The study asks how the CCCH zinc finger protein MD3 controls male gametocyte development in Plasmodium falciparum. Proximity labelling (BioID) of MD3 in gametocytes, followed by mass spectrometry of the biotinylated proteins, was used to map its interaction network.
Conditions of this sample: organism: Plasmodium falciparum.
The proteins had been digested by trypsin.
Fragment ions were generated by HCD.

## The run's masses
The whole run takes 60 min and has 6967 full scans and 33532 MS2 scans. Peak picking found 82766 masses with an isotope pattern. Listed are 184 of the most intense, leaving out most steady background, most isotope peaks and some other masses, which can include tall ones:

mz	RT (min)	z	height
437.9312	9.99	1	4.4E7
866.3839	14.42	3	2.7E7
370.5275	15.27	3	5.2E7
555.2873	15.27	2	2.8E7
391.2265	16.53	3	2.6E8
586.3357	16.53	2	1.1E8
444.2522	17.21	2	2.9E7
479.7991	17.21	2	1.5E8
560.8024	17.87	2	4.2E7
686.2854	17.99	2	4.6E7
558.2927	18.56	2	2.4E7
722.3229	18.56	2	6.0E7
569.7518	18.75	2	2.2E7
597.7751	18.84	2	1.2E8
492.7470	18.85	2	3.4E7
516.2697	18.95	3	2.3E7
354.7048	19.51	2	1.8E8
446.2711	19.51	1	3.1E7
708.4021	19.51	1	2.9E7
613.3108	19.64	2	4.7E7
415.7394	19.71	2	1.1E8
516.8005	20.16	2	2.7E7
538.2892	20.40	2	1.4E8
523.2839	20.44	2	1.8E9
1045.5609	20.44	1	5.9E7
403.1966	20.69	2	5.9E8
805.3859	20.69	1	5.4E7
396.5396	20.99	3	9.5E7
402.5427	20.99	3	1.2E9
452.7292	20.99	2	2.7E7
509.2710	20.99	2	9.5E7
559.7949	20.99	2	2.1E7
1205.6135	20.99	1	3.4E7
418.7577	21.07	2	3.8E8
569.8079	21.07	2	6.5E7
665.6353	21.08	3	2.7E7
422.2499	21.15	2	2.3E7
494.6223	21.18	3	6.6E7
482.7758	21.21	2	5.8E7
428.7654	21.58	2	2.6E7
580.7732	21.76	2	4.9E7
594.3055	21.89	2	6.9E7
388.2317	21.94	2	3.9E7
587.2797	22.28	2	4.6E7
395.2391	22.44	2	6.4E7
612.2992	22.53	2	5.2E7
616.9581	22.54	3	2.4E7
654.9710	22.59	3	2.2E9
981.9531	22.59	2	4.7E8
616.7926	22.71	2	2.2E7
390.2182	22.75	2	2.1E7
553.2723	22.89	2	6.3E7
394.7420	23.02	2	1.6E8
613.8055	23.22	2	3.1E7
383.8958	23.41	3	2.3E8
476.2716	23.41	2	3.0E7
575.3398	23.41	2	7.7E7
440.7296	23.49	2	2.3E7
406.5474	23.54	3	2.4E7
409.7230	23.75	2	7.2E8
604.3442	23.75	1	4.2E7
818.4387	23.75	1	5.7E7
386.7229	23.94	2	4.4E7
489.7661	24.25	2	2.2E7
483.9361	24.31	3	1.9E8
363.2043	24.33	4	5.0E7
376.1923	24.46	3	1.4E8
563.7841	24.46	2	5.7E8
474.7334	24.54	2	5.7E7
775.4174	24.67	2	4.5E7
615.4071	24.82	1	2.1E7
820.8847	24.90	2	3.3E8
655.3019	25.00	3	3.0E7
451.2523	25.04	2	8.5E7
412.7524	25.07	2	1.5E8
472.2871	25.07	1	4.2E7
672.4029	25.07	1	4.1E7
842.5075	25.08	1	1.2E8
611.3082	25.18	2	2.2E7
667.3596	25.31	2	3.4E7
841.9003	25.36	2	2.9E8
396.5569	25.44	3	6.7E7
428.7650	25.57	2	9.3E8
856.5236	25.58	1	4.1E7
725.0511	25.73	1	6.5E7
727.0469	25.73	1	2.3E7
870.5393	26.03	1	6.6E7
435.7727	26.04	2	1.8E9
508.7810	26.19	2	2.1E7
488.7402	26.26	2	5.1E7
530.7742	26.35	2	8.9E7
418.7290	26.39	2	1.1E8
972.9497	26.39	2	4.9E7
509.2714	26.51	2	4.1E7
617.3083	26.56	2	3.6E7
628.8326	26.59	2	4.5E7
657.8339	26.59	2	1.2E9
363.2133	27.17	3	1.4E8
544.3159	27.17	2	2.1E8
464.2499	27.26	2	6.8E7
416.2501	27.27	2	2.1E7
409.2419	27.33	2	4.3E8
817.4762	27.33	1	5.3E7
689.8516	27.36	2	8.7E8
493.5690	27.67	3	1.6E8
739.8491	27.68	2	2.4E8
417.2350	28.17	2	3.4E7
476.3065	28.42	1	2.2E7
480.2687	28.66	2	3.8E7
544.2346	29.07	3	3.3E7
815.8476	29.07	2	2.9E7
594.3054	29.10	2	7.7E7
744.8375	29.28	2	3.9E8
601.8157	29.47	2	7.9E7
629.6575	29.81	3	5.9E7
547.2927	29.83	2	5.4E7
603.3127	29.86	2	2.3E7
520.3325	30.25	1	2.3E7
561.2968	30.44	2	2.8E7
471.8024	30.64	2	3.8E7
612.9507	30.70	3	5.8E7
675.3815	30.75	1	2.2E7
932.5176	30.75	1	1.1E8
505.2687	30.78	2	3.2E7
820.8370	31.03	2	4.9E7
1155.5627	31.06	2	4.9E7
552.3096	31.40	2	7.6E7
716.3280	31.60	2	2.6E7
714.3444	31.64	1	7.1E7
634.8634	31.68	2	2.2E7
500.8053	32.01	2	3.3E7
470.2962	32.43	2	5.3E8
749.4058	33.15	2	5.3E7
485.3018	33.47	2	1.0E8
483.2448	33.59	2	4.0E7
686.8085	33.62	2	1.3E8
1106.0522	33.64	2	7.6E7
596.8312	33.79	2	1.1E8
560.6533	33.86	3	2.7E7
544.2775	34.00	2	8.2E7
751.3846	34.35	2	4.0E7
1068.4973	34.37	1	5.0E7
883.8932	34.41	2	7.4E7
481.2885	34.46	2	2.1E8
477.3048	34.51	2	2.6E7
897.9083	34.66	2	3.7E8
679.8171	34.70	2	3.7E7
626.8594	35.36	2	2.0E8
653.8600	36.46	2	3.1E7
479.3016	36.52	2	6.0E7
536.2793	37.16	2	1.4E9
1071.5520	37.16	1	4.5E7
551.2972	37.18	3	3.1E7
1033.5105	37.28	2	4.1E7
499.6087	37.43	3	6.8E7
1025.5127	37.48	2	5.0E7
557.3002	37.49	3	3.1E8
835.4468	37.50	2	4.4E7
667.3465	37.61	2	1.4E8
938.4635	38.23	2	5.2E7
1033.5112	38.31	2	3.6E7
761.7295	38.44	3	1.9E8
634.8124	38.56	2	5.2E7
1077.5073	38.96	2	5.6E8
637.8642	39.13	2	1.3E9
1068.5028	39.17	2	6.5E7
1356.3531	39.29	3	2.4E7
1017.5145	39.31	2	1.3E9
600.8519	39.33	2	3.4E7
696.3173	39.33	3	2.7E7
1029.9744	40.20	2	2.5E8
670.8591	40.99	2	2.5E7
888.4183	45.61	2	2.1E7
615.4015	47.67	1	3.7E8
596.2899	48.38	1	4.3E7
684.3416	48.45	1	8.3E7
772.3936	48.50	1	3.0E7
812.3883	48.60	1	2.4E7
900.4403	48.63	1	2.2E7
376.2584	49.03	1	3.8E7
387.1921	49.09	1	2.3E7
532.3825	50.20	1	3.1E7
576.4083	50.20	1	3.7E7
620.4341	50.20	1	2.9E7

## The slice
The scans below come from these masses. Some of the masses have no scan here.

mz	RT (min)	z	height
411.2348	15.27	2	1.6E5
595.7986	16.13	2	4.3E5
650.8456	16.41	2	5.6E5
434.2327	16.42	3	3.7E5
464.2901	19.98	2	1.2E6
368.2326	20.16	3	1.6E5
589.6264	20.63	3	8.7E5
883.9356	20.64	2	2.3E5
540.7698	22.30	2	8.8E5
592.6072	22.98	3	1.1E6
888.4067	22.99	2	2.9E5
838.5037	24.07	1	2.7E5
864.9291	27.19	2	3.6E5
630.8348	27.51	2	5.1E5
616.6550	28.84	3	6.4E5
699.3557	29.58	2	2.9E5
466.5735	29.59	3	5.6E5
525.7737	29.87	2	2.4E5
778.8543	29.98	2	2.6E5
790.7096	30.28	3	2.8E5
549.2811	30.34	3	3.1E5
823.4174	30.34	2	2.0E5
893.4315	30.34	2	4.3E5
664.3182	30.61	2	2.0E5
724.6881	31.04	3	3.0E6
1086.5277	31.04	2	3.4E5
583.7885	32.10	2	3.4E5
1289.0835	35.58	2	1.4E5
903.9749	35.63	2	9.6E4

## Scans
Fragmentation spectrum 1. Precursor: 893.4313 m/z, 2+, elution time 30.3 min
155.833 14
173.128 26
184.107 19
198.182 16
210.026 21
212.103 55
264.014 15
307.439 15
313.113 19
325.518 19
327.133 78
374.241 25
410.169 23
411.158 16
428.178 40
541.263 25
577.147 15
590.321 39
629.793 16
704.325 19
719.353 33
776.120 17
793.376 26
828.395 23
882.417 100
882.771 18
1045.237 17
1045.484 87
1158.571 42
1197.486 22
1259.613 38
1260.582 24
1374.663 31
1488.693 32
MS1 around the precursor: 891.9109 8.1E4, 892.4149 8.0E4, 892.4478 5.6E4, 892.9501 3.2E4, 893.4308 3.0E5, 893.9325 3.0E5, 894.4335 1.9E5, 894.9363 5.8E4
Candidate sequences:
- ISPNDTLYYETDNIK (prob. 0.99)
Assignments: y_3 (374.241), y_5 (590.321), y_6 (719.353), y_7 (882.417), y_8 (1045.484), y_9 (1158.571), y_10 (1259.613), y_11 (1374.663), y_12 (1488.693), y_13²⁺ (793.376), a_2 (173.128), int PN-CO (184.107), int PN (212.103), int YY (327.133), int PNDT (428.178), int TLYY (541.263), int PNDTLY (704.325)

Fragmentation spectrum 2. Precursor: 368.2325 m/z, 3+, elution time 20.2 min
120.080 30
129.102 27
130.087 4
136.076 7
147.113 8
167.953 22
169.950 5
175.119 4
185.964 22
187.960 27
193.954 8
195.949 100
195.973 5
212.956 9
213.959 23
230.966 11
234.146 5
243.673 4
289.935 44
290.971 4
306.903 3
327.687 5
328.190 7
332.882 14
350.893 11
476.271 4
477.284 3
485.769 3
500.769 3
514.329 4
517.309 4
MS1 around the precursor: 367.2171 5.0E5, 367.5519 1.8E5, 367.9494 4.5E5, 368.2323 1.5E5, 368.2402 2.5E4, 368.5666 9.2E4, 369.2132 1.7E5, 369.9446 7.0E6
Candidate sequences:
- KKGSIIEISK (prob. 0.90)
Assignments: y_1 (147.113), y_2 (234.146), y_4 (476.271), b_2²⁺ (129.102), b_5 (514.329), y_1-NH3 (130.087)

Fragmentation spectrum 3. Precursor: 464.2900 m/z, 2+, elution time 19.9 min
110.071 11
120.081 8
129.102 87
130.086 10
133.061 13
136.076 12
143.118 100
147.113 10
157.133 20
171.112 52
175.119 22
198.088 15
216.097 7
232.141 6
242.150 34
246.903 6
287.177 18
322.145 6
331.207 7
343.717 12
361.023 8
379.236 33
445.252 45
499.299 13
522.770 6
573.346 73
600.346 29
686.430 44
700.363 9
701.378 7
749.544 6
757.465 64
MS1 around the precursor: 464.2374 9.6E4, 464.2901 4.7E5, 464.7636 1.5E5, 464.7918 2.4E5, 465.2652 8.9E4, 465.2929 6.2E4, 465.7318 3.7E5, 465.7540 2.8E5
Candidate sequences:
- GIALKNVGR (prob. 0.99)
Assignments: y_1 (175.119), y_2 (232.141), y_3 (331.207), y_4 (445.252), y_5 (573.346), y_5²⁺ (287.177), y_6 (686.430), y_6²⁺ (343.717), y_7 (757.465), y_7²⁺ (379.236), b_2 (171.112), b_3 (242.150), a_2 (143.118)

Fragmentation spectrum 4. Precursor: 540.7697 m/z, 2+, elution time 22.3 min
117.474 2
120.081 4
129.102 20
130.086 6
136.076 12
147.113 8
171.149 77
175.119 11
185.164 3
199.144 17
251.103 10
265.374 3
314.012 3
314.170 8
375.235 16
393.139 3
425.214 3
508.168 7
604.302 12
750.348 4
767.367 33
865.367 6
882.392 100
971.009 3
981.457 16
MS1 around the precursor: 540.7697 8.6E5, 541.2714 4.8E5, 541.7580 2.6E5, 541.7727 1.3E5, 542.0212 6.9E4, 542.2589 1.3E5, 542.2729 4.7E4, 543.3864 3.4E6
Candidate sequences:
- VVDYNDLSR (prob. 0.99)
Assignments: y_1 (175.119), y_3 (375.235), y_5 (604.302), y_6 (767.367), y_7 (882.392), y_8 (981.457), b_2 (199.144), b_3 (314.170), y_6-NH3 (750.348), y_7-NH3 (865.367), a_2 (171.149), int DYN (393.139), int DYND (508.168), Y immonium (136.076)

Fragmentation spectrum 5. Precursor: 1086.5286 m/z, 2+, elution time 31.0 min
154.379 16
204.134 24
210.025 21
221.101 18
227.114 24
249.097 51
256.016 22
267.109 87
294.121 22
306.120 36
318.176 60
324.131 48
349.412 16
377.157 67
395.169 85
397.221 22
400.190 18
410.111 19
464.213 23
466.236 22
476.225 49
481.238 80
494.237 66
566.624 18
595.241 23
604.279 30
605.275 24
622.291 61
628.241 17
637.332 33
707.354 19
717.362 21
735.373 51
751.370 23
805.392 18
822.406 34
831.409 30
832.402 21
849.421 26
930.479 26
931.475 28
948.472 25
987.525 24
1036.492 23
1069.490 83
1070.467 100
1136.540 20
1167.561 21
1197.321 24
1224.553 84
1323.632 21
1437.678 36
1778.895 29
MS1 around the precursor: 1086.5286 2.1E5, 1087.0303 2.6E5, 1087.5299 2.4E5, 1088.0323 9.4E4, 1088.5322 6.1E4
Candidate sequences:
- EHGAVQINVGMVDANGVYNGK (prob. 0.99)
Assignments: y_2 (204.134), y_3 (318.176), y_4 (481.238), y_6 (637.332), y_7 (751.370), y_8 (822.406), y_10 (1036.492), y_11 (1167.561), y_12 (1224.553), y_13 (1323.632), y_14 (1437.678), b_2 (267.109), b_3 (324.131), b_4 (395.169), b_5 (494.237), b_6 (622.291), b_7 (735.373), b_8 (849.421), b_9 (948.472), b_11 (1136.540), y_4-NH3 (464.213), y_8-NH3 (805.392), b_2-H2O (249.097), b_3-H2O (306.120), b_4-H2O (377.157), b_5-H2O (476.225), b_6-H2O (604.279), b_6-NH3 (605.275), b_7-H2O (717.362), b_8-H2O (831.409), b_8-NH3 (832.402), b_9-H2O (930.479), b_9-NH3 (931.475), a_5 (466.236)

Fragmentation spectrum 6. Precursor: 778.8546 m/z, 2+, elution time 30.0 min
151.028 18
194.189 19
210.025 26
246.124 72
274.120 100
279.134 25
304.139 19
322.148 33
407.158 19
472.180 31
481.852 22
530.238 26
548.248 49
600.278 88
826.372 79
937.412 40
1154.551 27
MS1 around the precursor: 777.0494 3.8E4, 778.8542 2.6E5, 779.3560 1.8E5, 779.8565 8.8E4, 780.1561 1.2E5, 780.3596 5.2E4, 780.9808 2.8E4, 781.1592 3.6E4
Candidate sequences:
- SWESLQPEPSHPY (prob. 0.90)
Assignments: y_2 (279.134), y_5 (600.278), y_7 (826.372), y_10 (1154.551), b_2 (274.120), y_8-NH3 (937.412), b_4-H2O (472.180), a_2 (246.124), int PSH-H2O (304.139), int PSH (322.148), int PEPSH (548.248)

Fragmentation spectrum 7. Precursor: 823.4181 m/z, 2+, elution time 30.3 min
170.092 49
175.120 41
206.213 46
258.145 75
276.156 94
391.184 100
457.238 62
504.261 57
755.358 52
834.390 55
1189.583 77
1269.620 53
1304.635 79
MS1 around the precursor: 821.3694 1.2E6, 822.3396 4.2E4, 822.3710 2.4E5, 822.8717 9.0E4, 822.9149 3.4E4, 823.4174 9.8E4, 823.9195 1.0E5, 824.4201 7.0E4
Candidate sequences:
- KNVDSEVQEIIDEK (prob. 0.90)
Assignments: y_2 (276.156), y_3 (391.184), y_4 (504.261), y_10 (1189.583), y_11 (1304.635), b_4 (457.238), y_2-H2O (258.145), b_7-NH3 (755.358)

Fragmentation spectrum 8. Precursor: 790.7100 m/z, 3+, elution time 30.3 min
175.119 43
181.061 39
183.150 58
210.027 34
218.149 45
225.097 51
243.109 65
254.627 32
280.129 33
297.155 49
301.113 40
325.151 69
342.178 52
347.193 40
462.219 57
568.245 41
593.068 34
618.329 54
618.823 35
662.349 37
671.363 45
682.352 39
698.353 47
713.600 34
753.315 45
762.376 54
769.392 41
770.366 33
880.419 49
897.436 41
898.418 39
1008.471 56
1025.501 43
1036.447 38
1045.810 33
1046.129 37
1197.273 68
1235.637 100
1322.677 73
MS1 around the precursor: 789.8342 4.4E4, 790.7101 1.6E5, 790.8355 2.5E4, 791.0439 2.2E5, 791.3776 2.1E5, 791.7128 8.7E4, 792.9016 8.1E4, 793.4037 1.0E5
Candidate sequences:
- QNVQDANMFSPIQQAHVDEAK (prob. 0.99)
Assignments: y_2 (218.149), y_3 (347.193), y_4 (462.219), y_6 (698.353), y_7 (769.392), y_8 (897.436), y_9 (1025.501), y_11 (1235.637), y_11²⁺ (618.329), y_12 (1322.677), b_2 (243.109), b_3 (342.178), y_8-NH3 (880.419), y_9-NH3 (1008.471), b_2-H2O (225.097), b_3-NH3 (325.151), b_5-NH3 (568.245), b_7-NH3 (753.315), int DAN (301.113)

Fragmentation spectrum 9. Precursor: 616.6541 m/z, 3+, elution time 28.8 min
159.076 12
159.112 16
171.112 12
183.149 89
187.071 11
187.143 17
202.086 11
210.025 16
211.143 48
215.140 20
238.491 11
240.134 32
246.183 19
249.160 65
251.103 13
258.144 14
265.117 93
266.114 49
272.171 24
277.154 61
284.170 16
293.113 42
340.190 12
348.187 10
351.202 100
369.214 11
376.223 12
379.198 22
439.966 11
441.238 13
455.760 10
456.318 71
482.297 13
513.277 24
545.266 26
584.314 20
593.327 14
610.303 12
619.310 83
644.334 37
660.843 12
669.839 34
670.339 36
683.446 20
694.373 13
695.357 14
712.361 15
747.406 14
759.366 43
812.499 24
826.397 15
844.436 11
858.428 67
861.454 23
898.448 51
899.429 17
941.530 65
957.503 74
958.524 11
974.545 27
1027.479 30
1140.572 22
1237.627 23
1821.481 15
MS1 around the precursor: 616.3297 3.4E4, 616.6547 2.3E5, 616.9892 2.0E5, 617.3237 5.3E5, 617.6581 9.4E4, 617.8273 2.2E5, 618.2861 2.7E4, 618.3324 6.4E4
Candidate sequences:
- EGPIITPLEGEQAGTAHK (prob. 0.99)
Assignments: y_2 (284.170), y_5 (513.277), y_6 (584.314), y_7 (712.361), y_9 (898.448), y_10 (1027.479), y_11 (1140.572), y_12 (1237.627), y_12²⁺ (619.310), y_13²⁺ (669.839), b_2 (187.071), y_7-H2O (694.373), y_7-NH3 (695.357), y_12-H2O²⁺ (610.303), y_13-H2O²⁺ (660.843), b_3-H2O (266.114), b_4-H2O (379.198), b_6-H2O (593.327), a_2 (159.076), int TPLE (441.238), y_13²⁺+i (670.339)

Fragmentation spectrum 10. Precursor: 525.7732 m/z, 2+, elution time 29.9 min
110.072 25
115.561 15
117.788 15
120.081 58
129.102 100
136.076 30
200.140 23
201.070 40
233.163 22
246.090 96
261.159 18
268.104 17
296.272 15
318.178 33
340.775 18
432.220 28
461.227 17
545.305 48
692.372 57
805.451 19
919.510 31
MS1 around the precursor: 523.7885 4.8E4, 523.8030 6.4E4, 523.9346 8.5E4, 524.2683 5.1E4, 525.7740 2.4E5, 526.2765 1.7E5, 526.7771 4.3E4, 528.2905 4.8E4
Candidate sequences:
- MNIFINGNK (prob. 0.99)
Assignments: y_2 (261.159), y_3 (318.178), y_4 (432.220), y_5 (545.305), y_6 (692.372), y_7 (805.451), y_8 (919.510), b_2 (246.090), y_1-H2O (129.102), F immonium (120.081)

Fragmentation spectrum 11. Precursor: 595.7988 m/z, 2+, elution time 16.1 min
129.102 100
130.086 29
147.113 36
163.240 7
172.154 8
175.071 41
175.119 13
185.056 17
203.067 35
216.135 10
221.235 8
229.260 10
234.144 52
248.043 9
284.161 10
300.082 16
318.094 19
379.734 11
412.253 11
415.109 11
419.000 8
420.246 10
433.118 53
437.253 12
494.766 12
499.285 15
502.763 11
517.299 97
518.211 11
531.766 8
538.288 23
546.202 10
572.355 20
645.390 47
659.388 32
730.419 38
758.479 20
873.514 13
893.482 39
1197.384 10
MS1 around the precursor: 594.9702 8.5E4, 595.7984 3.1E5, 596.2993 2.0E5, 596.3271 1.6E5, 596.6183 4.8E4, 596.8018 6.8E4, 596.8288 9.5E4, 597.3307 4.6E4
Candidate sequences:
- DSDDIKPSVSK (prob. 0.99)
Assignments: y_1 (147.113), y_2 (234.144), y_4 (420.246), y_5 (517.299), y_6 (645.390), y_7 (758.479), y_8 (873.514), y_8²⁺ (437.253), y_9²⁺ (494.766), y_10²⁺ (538.288), b_2 (203.067), b_3 (318.094), b_4 (433.118), b_5 (546.202), y_1-H2O (129.102), y_1-NH3 (130.086), y_2-H2O (216.135), y_5-H2O (499.285), b_2-H2O (185.056), b_3-H2O (300.082), b_4-H2O (415.109), a_2 (175.071), a_5 (518.211), int PSV (284.161), int KPSV (412.253)

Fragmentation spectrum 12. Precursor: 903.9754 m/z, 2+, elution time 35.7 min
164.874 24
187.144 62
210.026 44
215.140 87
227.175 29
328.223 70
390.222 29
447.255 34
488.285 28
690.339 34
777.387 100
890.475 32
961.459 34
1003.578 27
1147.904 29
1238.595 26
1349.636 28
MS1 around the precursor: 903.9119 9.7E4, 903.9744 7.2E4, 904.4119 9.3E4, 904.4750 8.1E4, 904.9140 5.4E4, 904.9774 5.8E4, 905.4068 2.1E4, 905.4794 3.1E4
Candidate sequences:
- TILIQNYGGIDMVNQK (prob. 0.90)
Assignments: y_4 (488.285), y_11 (1238.595), b_2 (215.140), b_3 (328.223), y_12-NH3 (1349.636), a_2 (187.144), int IL (227.175)

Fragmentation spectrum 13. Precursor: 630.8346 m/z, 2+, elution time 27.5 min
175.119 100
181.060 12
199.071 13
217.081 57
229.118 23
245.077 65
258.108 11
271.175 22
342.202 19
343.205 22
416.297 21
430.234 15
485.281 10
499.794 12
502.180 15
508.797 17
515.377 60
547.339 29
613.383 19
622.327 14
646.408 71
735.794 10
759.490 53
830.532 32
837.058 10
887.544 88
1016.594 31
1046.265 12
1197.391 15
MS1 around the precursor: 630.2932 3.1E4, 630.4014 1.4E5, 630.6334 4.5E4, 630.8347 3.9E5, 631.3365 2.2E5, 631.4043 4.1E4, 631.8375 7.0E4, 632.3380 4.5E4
Candidate sequences:
- DEEGAIVMLKR (prob. 0.99)
Assignments: y_1 (175.119), y_3 (416.297), y_4 (547.339), y_5 (646.408), y_6 (759.490), y_7 (830.532), y_8 (887.544), y_9 (1016.594), y_9²⁺ (508.797), b_2 (245.077), b_5 (502.180), y_9-H2O²⁺ (499.794), a_2 (217.081), p-NH3²⁺ (622.327), int EGA (258.108)

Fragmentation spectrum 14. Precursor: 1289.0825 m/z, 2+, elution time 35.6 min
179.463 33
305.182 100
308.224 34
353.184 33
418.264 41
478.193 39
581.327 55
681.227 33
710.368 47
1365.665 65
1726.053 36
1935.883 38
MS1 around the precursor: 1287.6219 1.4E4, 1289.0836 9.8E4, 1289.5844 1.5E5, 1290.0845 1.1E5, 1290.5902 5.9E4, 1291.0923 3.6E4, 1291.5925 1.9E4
Candidate sequences:
- YGEQLNNDFMGNINEQEYITGK (prob. 0.90)
Assignments: y_3 (305.182), y_4 (418.264), y_5 (581.327), y_6 (710.368), y_12 (1365.665), b_4 (478.193)

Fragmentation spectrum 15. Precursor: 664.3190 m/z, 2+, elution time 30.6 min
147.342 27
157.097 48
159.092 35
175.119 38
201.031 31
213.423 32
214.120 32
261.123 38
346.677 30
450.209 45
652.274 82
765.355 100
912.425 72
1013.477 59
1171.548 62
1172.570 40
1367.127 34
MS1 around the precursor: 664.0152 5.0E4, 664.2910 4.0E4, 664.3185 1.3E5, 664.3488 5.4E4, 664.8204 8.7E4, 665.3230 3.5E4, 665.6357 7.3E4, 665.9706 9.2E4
Candidate sequences:
- GVGTTFLSDGSMR (prob. 0.99)
Assignments: y_1 (175.119), y_4 (450.209), y_6 (652.274), y_7 (765.355), y_8 (912.425), y_9 (1013.477), y_11 (1171.548), b_2 (157.097), b_3 (214.120)

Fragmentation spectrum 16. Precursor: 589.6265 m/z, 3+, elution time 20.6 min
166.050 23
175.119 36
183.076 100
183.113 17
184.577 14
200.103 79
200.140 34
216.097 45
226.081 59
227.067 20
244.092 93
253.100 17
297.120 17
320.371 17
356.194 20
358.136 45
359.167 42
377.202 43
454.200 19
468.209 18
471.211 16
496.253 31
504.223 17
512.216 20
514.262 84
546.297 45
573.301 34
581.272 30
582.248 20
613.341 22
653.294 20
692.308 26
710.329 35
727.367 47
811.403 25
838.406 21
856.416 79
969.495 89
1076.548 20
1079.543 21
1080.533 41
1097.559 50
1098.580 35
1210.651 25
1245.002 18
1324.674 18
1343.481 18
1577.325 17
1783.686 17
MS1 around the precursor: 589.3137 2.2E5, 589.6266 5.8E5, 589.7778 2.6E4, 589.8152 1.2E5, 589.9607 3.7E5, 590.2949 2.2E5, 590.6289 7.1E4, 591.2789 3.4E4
Candidate sequences:
- AQNENIQIENVHTEK (prob. 0.99)
Assignments: y_3 (377.202), y_4 (514.262), y_5 (613.341), y_6 (727.367), y_7 (856.416), y_8 (969.495), y_9 (1097.559), y_10 (1210.651), y_11 (1324.674), b_2 (200.103), y_4-H2O (496.253), y_7-H2O (838.406), y_9-H2O (1079.543), y_9-NH3 (1080.533), b_2-NH3 (183.076), b_3-NH3 (297.120), b_6-NH3 (653.294), int NE-CO (216.097), int NE-H2O (226.081), int NE (244.092), int NIQ (356.194), int NEN (358.136)

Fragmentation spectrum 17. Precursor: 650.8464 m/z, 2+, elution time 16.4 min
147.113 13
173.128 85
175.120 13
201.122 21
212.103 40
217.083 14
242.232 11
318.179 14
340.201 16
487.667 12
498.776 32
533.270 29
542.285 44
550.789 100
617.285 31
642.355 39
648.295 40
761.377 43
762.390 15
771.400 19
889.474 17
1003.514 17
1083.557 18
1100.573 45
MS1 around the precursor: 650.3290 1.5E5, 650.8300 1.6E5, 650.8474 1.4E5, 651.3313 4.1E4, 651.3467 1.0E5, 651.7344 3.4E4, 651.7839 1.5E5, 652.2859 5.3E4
Candidate sequences:
- SIPNKLDSQNGK (prob. 0.99)
Assignments: y_1 (147.113), y_3 (318.179), y_5 (533.270), y_6 (648.295), y_7 (761.377), y_8 (889.474), y_9 (1003.514), y_10 (1100.573), y_10²⁺ (550.789), b_2 (201.122), y_10-NH3 (1083.557), y_10-NH3²⁺ (542.285), a_2 (173.128), int PN (212.103), int PNK (340.201)

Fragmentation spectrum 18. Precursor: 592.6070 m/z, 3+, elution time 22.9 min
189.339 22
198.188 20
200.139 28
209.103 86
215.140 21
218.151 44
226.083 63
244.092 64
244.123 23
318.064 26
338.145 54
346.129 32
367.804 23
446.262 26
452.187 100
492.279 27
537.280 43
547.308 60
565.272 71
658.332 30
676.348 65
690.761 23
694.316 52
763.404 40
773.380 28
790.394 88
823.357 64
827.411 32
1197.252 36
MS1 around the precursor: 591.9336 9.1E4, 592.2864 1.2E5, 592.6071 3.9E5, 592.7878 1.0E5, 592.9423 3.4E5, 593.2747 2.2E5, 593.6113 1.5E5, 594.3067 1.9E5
Candidate sequences:
- AHENLEEYNETDLAK (prob. 0.99)
Assignments: y_2 (218.151), y_4 (446.262), y_5 (547.308), y_6 (676.348), y_7 (790.394), b_2 (209.103), b_3 (338.145), b_4 (452.187), b_5 (565.272), b_6 (694.316), b_7 (823.357), y_2-H2O (200.139), a_5 (537.280), int EN-H2O (226.083), int EN (244.092)

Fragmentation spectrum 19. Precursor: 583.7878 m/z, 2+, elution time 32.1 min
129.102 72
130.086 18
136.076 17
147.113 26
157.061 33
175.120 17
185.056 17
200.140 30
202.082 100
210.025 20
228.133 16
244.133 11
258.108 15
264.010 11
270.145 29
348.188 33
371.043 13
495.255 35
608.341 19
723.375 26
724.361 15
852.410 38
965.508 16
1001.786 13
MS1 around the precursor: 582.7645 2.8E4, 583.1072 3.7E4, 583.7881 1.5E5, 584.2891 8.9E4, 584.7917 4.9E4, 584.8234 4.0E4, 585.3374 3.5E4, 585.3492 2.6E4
Candidate sequences:
- SNIEDIFSNK (prob. 0.99)
Assignments: y_1 (147.113), y_3 (348.188), y_4 (495.255), y_5 (608.341), y_6 (723.375), y_7 (852.410), y_8 (965.508), b_2 (202.082), y_1-H2O (129.102), y_1-NH3 (130.086), y_2-NH3 (244.133), b_2-NH3 (185.056), int NI-CO (200.140), int NI (228.133)

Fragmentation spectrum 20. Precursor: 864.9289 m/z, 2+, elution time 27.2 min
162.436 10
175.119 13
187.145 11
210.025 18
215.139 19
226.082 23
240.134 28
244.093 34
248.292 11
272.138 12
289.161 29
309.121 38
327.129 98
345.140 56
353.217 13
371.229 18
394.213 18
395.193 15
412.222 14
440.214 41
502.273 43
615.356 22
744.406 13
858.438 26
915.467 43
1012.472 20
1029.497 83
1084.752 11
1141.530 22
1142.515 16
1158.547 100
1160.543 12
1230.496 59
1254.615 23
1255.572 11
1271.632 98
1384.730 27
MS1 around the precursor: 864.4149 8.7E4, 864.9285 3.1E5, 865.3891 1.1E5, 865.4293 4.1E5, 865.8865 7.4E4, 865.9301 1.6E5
Candidate sequences:
- ENTILENGNEINVNR (prob. 0.99)
Assignments: y_1 (175.119), y_2 (289.161), y_4 (502.273), y_5 (615.356), y_6 (744.406), y_7 (858.438), y_8 (915.467), y_9 (1029.497), y_10 (1158.547), y_11 (1271.632), y_12 (1384.730), b_2 (244.093), b_3 (345.140), y_2-NH3 (272.138), y_9-NH3 (1012.472), y_10-NH3 (1141.530), y_11-NH3 (1254.615), b_2-H2O (226.082), b_3-H2O (327.129), b_4-H2O (440.214), int TI-CO (187.145), int TI (215.139)

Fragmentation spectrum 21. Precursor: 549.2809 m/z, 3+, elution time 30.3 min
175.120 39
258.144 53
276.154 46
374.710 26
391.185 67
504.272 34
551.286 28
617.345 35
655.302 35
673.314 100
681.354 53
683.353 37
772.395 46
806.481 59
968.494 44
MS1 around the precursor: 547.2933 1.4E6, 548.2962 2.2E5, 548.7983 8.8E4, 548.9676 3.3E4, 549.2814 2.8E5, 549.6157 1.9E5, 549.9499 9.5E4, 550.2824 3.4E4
Same neutral mass as scan 7, at another charge and at about the same time. Recurring here: scan 7's y_2, y_3 and y_4.
Candidate sequences:
- KNVDSEVQEIIDEK (prob. 0.90)
Assignments: y_2 (276.154), y_3 (391.185), y_4 (504.272), y_5 (617.345), b_6 (673.314), b_7 (772.395), y_2-H2O (258.144), b_6-H2O (655.302)

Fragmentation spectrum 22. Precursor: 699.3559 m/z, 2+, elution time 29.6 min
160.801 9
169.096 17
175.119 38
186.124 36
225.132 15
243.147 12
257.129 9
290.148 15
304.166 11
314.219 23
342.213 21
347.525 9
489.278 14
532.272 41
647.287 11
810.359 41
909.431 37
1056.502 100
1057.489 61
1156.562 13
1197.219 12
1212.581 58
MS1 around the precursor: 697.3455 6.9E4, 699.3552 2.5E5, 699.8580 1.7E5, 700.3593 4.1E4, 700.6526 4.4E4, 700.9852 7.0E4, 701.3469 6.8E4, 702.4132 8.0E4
Candidate sequences:
- GKGVFVYDIEDR (prob. 0.99)
Assignments: y_1 (175.119), y_2 (290.148), y_4 (532.272), y_5 (647.287), y_6 (810.359), y_7 (909.431), y_8 (1056.502), y_10 (1212.581), b_2 (186.124), b_3 (243.147), b_4 (342.213), b_5 (489.278), b_2-NH3 (169.096), b_3-H2O (225.132), a_4 (314.219), int GVF (304.166)

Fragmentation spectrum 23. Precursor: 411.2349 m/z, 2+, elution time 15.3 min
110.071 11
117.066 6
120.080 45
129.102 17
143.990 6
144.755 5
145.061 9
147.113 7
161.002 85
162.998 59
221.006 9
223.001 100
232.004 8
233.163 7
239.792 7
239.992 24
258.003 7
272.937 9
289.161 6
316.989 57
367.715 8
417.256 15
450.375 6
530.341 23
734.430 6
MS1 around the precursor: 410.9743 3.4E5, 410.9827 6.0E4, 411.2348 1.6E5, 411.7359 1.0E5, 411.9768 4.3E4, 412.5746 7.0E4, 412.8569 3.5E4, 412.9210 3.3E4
Candidate sequences:
- SGFINRK (prob. 0.98)
Assignments: y_1 (147.113), y_3 (417.256), y_4 (530.341), y_6 (734.430), y_6²⁺ (367.715), b_2 (145.061), y_1-H2O (129.102), a_2 (117.066), F immonium (120.080)

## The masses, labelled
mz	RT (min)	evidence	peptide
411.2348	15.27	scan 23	SGFINRK
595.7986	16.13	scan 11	DSDDIKPSVSK
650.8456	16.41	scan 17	SIPNKLDSQNGK
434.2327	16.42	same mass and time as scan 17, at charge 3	SIPNKLDSQNGK
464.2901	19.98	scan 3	GIALKNVGR
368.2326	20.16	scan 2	KKGSIIEISK
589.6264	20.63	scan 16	AQNENIQIENVHTEK
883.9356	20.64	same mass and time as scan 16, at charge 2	AQNENIQIENVHTEK
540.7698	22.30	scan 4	VVDYNDLSR
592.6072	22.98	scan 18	AHENLEEYNETDLAK
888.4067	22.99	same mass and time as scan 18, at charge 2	AHENLEEYNETDLAK
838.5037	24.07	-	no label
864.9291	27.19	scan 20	ENTILENGNEINVNR
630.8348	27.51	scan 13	DEEGAIVMLKR
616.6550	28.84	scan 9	EGPIITPLEGEQAGTAHK
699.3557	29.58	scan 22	GKGVFVYDIEDR
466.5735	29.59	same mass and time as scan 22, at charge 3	GKGVFVYDIEDR
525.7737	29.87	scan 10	MNIFINGNK
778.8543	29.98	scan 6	SWESLQPEPSHPY
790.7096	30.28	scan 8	QNVQDANMFSPIQQAHVDEAK
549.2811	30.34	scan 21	KNVDSEVQEIIDEK
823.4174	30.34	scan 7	KNVDSEVQEIIDEK
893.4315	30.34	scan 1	ISPNDTLYYETDNIK
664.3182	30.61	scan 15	GVGTTFLSDGSMR
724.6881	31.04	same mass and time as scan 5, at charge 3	EHGAVQINVGMVDANGVYNGK
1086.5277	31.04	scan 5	EHGAVQINVGMVDANGVYNGK
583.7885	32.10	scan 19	SNIEDIFSNK
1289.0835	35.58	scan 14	YGEQLNNDFMGNINEQEYITGK
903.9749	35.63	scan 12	TILIQNYGGIDMVNQK